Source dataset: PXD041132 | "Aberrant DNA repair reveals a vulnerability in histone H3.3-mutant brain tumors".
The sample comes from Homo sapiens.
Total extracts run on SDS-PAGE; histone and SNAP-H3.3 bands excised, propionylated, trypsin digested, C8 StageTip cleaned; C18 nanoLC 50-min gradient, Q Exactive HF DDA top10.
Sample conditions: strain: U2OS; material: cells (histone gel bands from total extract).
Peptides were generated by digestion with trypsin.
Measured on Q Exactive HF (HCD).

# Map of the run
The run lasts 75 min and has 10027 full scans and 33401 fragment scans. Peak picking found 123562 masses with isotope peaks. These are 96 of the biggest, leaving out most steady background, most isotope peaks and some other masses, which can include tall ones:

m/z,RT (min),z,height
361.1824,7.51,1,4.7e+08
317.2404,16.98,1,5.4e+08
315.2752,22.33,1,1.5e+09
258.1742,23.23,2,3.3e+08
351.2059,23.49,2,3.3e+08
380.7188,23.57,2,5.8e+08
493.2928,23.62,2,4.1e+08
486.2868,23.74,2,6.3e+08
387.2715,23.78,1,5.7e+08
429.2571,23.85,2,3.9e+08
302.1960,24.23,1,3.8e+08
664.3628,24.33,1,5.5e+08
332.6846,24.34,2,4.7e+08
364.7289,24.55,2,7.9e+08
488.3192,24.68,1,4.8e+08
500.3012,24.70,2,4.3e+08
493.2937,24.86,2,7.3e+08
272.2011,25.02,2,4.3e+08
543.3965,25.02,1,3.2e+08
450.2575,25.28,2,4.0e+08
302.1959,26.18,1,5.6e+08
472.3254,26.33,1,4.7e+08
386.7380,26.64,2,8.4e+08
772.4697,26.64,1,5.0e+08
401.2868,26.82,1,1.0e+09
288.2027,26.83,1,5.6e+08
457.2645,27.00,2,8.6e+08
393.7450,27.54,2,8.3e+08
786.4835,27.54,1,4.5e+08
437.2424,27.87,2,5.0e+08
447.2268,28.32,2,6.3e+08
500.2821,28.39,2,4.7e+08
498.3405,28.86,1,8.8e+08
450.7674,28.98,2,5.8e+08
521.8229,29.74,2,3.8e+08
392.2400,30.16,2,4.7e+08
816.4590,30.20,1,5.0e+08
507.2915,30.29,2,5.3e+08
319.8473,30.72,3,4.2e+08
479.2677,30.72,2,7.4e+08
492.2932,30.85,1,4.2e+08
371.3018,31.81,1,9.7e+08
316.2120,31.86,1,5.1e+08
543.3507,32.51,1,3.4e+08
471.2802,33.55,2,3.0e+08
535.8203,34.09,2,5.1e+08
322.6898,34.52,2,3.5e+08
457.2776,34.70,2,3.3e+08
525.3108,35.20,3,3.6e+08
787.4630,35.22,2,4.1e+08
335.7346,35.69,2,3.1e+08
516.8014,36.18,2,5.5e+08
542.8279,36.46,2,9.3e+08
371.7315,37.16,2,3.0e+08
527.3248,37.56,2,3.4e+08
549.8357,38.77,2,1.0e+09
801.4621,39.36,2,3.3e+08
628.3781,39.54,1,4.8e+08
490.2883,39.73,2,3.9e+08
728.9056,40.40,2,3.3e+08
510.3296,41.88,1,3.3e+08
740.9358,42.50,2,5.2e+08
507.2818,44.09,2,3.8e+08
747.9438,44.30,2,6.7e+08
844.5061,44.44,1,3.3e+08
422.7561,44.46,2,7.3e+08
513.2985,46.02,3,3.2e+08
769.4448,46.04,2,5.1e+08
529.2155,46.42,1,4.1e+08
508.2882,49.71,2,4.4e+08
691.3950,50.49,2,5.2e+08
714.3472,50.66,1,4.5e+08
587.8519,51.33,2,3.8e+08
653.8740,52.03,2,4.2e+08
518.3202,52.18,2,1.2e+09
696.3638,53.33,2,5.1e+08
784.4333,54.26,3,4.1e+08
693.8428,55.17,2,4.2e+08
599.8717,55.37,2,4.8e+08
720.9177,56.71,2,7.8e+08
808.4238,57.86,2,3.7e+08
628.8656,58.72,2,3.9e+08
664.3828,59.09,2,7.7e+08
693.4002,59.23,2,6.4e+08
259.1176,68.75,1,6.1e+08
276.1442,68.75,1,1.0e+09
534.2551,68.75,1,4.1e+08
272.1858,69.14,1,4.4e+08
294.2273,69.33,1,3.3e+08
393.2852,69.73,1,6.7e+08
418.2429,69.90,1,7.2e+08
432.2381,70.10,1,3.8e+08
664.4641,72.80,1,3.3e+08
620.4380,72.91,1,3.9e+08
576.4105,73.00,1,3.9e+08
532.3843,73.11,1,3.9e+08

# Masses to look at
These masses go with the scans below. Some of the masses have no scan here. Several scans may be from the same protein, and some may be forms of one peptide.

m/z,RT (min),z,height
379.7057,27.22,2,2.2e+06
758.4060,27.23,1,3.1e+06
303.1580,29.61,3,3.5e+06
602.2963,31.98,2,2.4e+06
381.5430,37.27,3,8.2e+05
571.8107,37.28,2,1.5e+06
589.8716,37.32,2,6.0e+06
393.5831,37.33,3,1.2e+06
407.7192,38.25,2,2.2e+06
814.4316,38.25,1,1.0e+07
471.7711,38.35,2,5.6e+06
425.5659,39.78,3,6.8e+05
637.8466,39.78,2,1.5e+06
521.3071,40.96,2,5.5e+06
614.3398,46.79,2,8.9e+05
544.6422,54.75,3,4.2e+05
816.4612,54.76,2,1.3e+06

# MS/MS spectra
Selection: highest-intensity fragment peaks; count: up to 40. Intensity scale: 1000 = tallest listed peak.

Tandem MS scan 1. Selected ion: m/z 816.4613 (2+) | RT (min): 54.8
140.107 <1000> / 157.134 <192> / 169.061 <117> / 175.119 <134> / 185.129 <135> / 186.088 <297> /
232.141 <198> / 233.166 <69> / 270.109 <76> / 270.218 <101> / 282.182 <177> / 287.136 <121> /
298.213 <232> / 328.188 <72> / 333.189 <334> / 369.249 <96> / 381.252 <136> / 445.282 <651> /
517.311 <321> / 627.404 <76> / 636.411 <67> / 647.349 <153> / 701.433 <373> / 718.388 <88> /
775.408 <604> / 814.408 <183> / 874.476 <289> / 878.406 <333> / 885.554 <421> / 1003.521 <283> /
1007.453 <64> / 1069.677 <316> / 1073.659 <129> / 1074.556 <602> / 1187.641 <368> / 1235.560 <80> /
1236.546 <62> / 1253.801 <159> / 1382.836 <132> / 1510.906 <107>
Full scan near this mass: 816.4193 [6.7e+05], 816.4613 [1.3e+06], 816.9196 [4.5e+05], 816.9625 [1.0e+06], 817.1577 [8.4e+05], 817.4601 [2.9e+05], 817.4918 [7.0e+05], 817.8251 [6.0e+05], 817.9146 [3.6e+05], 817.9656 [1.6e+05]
Possible sequences:
  FLK[Propionyl]IAEVGAGGSK[Propionyl]SR (probable)
Interpreted peaks:
y1: 175.119
y6: 647.349
y7: 718.388
y8: 775.408
y9: 874.476
y10: 1003.521
y11: 1074.556
y12: 1187.641
b3: 445.282
a2: 233.166
internal GAG: 186.088
internal K[Propionyl]IA: 369.249

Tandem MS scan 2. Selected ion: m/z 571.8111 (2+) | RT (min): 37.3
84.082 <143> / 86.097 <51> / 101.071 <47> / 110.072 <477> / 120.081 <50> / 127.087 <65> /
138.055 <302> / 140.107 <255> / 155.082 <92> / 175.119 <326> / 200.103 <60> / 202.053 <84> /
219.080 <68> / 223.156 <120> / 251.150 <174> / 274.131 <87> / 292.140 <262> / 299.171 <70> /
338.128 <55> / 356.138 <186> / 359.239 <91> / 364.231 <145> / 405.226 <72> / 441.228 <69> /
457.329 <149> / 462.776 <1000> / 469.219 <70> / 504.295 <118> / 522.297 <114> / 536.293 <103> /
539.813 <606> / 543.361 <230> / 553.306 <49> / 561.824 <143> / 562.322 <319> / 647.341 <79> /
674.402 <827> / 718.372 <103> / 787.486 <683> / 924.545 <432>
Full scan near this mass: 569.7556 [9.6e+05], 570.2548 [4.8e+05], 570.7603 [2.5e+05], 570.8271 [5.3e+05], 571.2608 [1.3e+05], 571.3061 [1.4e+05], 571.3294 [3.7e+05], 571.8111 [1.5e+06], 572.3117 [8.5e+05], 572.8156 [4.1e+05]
Possible sequences:
  AM[Oxidation]HLMK[Propionyl]K[Propionyl]R (probable)
Interpreted peaks:
y1: 175.119
y2: 359.239
y3: 543.361
y4: 674.402
y5: 787.486
y6: 924.545
y6^2+: 462.776
y7^2+: 536.293
b2: 219.080
b3: 356.138
b4: 469.219
y7-CH4SO^2+: 504.295
b2-CH4SO: 155.082
b3-CH4SO: 292.140
b3-H2O: 338.128
b4-CH4SO: 405.226
a4: 441.228
parent-CH4SO^2+: 539.813
internal HL-CO: 223.156
internal HL: 251.150
imm L/I: 86.097
imm H: 110.072

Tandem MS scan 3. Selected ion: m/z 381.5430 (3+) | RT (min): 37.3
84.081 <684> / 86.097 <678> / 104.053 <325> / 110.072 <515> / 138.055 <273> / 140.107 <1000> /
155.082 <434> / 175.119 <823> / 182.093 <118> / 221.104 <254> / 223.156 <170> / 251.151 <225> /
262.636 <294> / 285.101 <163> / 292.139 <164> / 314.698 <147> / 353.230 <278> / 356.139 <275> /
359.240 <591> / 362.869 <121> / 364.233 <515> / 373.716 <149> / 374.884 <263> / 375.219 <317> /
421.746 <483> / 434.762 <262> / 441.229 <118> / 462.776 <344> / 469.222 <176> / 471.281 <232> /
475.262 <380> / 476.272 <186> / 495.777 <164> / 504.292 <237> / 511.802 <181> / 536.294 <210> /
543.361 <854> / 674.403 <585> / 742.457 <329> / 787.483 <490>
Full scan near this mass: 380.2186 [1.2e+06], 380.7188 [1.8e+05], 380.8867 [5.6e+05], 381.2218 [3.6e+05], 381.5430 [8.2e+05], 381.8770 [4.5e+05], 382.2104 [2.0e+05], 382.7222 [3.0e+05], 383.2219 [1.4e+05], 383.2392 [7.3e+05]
Same neutral mass as scan 2, in a different charge state and at about the same time. Recurring here: that scan's b4, y1, y2, y3, y4, y5, y6^2+ and y7^2+.
Possible sequences:
  AM[Oxidation]HLMK[Propionyl]K[Propionyl]R (probable)
Interpreted peaks:
y1: 175.119
y2: 359.240
y3: 543.361
y4: 674.403
y5: 787.483
y6^2+: 462.776
y7^2+: 536.294
b3: 356.139
b4: 469.222
y7-CH4SO^2+: 504.292
b2-CH4SO: 155.082
b3-CH4SO: 292.139
a4: 441.229
internal HL-CO: 223.156
internal HL: 251.151
internal M[Oxidation]H: 285.101
imm L/I: 86.097
imm M: 104.053
imm H: 110.072

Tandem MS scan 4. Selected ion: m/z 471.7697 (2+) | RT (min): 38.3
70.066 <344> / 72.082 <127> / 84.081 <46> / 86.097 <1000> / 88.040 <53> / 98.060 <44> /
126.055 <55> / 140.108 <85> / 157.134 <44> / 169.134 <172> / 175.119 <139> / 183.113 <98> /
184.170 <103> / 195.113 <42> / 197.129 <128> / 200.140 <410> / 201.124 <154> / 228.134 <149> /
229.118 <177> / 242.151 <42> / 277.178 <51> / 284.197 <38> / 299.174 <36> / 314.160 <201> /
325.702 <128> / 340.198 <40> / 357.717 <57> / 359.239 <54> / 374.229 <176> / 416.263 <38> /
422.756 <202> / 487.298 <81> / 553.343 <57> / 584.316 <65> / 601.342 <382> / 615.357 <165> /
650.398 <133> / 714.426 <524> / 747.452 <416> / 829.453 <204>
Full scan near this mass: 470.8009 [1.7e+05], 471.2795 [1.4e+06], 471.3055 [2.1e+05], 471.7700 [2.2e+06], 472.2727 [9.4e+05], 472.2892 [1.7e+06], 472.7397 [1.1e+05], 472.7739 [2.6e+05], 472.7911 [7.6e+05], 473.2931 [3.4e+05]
Possible sequences:
  LDIQNK[Propionyl]R (probable)
Interpreted peaks:
y1: 175.119
y2: 359.239
y4: 601.342
y5: 714.426
y5^2+: 357.717
y6: 829.453
b2: 229.118
y4-NH3: 584.316
a2: 201.124
internal IQ: 242.151
internal NK[Propionyl]: 299.174
imm L/I: 86.097
imm D: 88.040

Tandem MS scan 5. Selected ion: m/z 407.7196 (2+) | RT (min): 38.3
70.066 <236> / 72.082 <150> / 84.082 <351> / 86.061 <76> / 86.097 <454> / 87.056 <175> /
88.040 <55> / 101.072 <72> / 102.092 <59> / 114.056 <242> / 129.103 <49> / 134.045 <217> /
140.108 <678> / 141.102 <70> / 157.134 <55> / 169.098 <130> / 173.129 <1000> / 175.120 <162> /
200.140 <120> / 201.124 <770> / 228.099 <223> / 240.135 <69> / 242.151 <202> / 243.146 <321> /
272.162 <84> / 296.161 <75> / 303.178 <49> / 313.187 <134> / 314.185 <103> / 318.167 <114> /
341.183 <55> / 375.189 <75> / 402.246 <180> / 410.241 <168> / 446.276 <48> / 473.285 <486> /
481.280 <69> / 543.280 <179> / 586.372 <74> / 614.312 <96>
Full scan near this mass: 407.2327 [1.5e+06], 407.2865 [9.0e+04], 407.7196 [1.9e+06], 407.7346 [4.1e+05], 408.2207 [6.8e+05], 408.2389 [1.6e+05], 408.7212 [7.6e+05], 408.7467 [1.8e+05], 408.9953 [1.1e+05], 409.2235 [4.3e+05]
Possible sequences:
  SLAPAGK[Propionyl]D (probable)
Interpreted peaks:
y1: 134.045
y2: 318.167
y3: 375.189
y5: 543.280
y6: 614.312
b2: 201.124
b3: 272.162
a2: 173.129
internal AP-CO: 141.102
internal AP: 169.098
internal APA: 240.135
internal GK[Propionyl]: 242.151
internal AGK[Propionyl]: 313.187
internal PAGK[Propionyl]: 410.241
imm P: 70.066
imm L/I: 86.097
imm D: 88.040

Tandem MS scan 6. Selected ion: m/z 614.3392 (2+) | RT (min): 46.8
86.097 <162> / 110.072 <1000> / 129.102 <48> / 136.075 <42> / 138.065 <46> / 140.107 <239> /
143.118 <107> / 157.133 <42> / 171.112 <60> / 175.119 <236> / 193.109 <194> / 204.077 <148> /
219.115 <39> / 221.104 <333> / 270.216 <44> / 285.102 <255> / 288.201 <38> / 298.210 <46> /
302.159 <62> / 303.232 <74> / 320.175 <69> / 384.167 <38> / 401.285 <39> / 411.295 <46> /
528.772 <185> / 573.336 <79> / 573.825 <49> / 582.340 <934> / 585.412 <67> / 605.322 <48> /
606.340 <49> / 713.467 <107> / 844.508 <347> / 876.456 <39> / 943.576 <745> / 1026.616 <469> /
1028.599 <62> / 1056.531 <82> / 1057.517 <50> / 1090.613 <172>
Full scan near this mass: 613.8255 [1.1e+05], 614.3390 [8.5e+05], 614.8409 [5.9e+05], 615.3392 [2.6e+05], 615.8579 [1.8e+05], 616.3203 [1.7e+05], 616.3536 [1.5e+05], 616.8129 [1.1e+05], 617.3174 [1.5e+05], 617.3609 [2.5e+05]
Possible sequences:
  HM[Oxidation]VMQK[Propionyl]LLR (probable)
Interpreted peaks:
y1: 175.119
y2: 288.201
y3: 401.285
y4: 585.412
y5: 713.467
y6: 844.508
y7: 943.576
y8: 1090.613
b2: 285.102
b3: 384.167
y8-CH4SO: 1026.616
b2-CH4SO: 221.104
b3-CH4SO: 320.175
parent-CH4SO^2+: 582.340
internal K[Propionyl]LL: 411.295
imm L/I: 86.097
imm H: 110.072

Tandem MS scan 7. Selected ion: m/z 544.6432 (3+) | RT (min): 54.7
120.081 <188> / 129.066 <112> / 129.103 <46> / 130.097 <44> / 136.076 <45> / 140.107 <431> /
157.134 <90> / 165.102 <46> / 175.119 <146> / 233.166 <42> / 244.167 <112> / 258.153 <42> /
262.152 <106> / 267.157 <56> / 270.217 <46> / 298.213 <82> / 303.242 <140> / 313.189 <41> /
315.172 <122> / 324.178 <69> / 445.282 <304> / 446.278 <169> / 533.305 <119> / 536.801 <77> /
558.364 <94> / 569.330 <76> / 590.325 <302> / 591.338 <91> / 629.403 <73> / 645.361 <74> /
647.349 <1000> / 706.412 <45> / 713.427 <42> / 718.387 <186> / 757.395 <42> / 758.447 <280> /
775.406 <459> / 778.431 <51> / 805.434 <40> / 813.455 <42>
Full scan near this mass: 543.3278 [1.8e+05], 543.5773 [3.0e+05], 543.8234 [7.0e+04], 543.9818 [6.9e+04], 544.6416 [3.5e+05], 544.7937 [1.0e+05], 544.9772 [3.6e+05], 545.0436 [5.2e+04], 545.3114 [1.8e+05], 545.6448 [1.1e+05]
The same neutral mass as scan 1, in a different charge state and at about the same time. Shared peaks include that scan's b3, y1, y6, y7 and y8.
Possible sequences:
  FLK[Propionyl]IAEVGAGGSK[Propionyl]SR (probable)
Interpreted peaks:
y1: 175.119
y2: 262.152
y3: 446.278
y4: 533.305
y4^2+: 267.157
y5: 590.325
y6: 647.349
y6^2+: 324.178
y7: 718.387
y8: 775.406
b3: 445.282
b4: 558.364
b5: 629.403
b6: 758.447
y4-H2O^2+: 258.153
y6-H2O^2+: 315.172
y8-H2O: 757.395
a2: 233.166
internal GA: 129.066
internal LK[Propionyl]-CO: 270.217
internal LK[Propionyl]: 298.213
imm F: 120.081

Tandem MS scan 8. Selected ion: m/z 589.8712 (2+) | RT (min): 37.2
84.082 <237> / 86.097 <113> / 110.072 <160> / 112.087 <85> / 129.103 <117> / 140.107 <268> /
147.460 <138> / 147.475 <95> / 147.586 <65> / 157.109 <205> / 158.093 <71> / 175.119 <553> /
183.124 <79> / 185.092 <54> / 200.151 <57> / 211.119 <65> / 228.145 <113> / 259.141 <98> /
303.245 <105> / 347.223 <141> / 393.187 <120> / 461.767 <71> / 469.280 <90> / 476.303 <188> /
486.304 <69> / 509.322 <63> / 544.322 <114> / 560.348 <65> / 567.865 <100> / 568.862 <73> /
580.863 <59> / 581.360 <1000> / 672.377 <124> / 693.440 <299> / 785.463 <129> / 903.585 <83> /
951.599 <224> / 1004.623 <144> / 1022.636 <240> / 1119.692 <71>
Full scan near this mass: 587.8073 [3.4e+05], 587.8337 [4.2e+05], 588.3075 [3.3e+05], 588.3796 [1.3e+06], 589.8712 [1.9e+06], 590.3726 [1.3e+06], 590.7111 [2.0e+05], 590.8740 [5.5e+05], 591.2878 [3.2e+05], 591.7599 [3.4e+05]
Possible sequences:
  RAPK[Propionyl]K[Propionyl]PLTR (probable)
Interpreted peaks:
y1: 175.119
y4: 486.304
y7: 951.599
y7^2+: 476.303
y8: 1022.636
b2: 228.145
b4: 509.322
b5: 693.440
b5^2+: 347.223
b7: 903.585
b8: 1004.623
y1-H2O: 157.109
y1-NH3: 158.093
y2-NH3: 259.141
y4-NH3: 469.280
b2-NH3: 211.119
a2: 200.151
parent-H2O^2+: 580.863
parent-NH3^2+: 581.360
imm L/I: 86.097
imm R-NH3: 112.087

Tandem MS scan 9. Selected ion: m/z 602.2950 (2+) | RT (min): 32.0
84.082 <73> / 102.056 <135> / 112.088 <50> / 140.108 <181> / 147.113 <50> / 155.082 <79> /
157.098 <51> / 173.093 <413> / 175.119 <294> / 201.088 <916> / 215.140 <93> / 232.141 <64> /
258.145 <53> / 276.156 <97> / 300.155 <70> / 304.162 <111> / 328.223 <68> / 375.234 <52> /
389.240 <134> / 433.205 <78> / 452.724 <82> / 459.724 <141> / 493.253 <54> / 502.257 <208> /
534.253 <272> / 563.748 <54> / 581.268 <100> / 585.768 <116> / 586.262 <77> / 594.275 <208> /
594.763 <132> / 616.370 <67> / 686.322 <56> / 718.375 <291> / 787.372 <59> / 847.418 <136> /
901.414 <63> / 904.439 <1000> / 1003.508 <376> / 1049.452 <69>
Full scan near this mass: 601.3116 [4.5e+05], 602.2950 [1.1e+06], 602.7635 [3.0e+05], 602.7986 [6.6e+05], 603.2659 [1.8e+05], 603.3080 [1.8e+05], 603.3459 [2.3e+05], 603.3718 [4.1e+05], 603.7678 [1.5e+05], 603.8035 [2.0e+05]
Possible sequences:
  AEVGEK[Propionyl]TEER (probable)
Interpreted peaks:
y1: 175.119
y2: 304.162
y3: 433.205
y4: 534.253
y5: 718.375
y6: 847.418
y7: 904.439
y7^2+: 452.724
y8: 1003.508
y8^2+: 502.257
b2: 201.088
b3: 300.155
y8-H2O^2+: 493.253
a2: 173.093
internal VG: 157.098
imm E: 102.056
imm R-NH3: 112.088

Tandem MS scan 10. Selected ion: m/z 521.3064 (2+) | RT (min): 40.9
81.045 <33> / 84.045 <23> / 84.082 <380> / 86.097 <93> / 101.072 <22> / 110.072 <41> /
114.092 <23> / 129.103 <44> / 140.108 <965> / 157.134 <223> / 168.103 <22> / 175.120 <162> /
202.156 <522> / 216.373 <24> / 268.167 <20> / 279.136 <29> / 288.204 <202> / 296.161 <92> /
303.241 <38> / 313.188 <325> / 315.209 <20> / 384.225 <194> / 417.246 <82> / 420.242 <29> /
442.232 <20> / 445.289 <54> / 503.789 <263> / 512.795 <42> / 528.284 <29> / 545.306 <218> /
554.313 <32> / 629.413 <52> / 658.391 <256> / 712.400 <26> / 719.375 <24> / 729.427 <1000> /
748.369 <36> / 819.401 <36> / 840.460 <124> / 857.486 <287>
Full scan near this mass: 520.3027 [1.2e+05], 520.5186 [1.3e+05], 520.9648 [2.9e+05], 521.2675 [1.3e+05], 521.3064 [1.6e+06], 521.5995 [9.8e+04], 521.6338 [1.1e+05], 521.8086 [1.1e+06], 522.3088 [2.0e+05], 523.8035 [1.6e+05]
Possible sequences:
  K[Propionyl]QAIQELR (likely)
  [Propionyl]-KQAIQELR (unlikely)
The peaks do not settle the modification site.
Interpreted peaks, assuming the first:
y1: 175.120
y2: 288.204
y3: 417.246
y4: 545.306
y5: 658.391
y6: 729.427
y7: 857.486
b2: 313.188
b3: 384.225
y4-NH3: 528.284
y6-NH3: 712.400
y7-NH3: 840.460
y7-H2O^2+: 420.242
b2-NH3: 296.161
a1: 157.134
parent-NH3^2+: 512.795
internal AIQE: 442.232
imm E-H2O: 84.045
imm L/I: 86.097
imm Q: 101.072

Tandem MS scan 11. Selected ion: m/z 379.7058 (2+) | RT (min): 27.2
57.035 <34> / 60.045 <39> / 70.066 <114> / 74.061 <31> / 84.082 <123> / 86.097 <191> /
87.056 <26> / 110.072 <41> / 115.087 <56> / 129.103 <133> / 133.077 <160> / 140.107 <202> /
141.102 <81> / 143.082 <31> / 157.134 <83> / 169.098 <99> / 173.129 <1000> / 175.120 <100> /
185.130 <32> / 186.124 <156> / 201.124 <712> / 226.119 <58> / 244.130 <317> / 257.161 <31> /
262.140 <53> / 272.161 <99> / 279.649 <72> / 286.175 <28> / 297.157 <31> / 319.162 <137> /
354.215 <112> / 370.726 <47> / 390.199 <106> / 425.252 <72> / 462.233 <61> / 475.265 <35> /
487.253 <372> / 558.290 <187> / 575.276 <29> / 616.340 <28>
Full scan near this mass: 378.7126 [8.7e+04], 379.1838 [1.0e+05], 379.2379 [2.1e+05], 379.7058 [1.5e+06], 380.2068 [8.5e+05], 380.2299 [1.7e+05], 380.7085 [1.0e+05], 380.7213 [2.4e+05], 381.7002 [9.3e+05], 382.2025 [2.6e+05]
Against scan 5, the neutral mass is about 56.03 Da lighter. Recurring here: scan 5's b2 and b3. Shifted by that mass: that scan's y2 to 262.140, y3 to 319.162, y5 to 487.253, y6 to 558.290.
Possible sequences:
  SLAPAGKD (confident)
Interpreted peaks:
y2: 262.140
y3: 319.162
y4: 390.199
y5: 487.253
y5^2+: 244.130
y6: 558.290
y6^2+: 279.649
b2: 201.124
b3: 272.161
a1: 60.045
a2: 173.129
internal AP-CO: 141.102
internal LA-CO: 157.134
internal AP: 169.098
internal LA: 185.130
internal GK: 186.124
internal PAG: 226.119
internal AGK: 257.161
internal APAG: 297.157
internal PAGK: 354.215
imm P: 70.066
imm K-NH3: 84.082
imm L/I: 86.097

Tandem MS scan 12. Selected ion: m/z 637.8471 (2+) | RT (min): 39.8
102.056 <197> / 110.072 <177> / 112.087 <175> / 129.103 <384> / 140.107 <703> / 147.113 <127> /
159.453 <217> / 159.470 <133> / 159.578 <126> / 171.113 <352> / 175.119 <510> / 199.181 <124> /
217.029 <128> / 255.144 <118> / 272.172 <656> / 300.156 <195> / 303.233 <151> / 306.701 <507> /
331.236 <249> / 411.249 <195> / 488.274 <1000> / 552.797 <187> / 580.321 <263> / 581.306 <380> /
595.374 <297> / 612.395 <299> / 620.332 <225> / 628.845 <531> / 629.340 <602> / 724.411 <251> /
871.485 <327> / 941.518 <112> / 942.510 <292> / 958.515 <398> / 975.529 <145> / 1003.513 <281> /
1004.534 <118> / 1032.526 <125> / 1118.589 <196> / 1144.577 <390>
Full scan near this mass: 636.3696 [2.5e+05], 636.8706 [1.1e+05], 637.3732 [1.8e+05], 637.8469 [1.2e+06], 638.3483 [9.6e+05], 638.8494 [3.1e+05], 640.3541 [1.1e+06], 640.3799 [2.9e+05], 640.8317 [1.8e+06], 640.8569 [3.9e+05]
Possible sequences:
  LGESFEK[Propionyl]RPR (probable)
Interpreted peaks:
y1: 175.119
y2: 272.172
y4: 612.395
y7^2+: 488.274
y8^2+: 552.797
y9^2+: 581.306
b2: 171.113
b3: 300.156
y2-NH3: 255.144
y3-NH3: 411.249
y4-NH3: 595.374
y5-NH3: 724.411
y6-NH3: 871.485
y7-NH3: 958.515
y9-NH3: 1144.577
parent-H2O^2+: 628.845
parent-NH3^2+: 629.340
imm E: 102.056
imm R-NH3: 112.087

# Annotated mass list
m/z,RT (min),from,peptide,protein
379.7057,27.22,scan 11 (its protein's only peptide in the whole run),SLAPAGKD,PYCR1 (rests on one peptide)
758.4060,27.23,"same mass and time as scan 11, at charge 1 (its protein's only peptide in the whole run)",SLAPAGKD,PYCR1 (rests on one peptide)
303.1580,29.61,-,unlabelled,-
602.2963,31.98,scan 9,AEVGEK[Propionyl]TEER,TMPO
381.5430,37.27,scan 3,AM[Oxidation]HLMK[Propionyl]K[Propionyl]R,FAM50A
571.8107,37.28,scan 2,AM[Oxidation]HLMK[Propionyl]K[Propionyl]R,FAM50A
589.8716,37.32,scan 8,RAPK[Propionyl]K[Propionyl]PLTR,TMPO
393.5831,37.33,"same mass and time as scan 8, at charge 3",RAPK[Propionyl]K[Propionyl]PLTR,TMPO
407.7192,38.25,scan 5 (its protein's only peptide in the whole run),SLAPAGK[Propionyl]D,PYCR1 (rests on one peptide)
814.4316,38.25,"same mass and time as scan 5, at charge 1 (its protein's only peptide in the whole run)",SLAPAGK[Propionyl]D,PYCR1 (rests on one peptide)
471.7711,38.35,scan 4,LDIQNK[Propionyl]R,PURB
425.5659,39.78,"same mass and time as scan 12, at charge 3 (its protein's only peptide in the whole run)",LGESFEK[Propionyl]RPR,EAF1 (rests on one peptide)
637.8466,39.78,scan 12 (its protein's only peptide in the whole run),LGESFEK[Propionyl]RPR,EAF1 (rests on one peptide)
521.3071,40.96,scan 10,K[Propionyl]QAIQELR (site uncertain),MRPL38
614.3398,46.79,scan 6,HM[Oxidation]VMQK[Propionyl]LLR,PUF60
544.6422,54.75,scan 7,FLK[Propionyl]IAEVGAGGSK[Propionyl]SR,PURB
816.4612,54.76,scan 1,FLK[Propionyl]IAEVGAGGSK[Propionyl]SR,PURB

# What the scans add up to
- Scans 1, 4 and 7: 2 peptides of Transcriptional regulator protein Pur-beta (PURB, Q96QR8). These scans cover residues 39-45 and 58-72 of its 312 residues.
- Scans 8 and 9: 2 peptides of Lamina-associated polypeptide 2, isoforms beta/gamma (TMPO, P42167). These scans cover residues 320-338 of its 454 residues.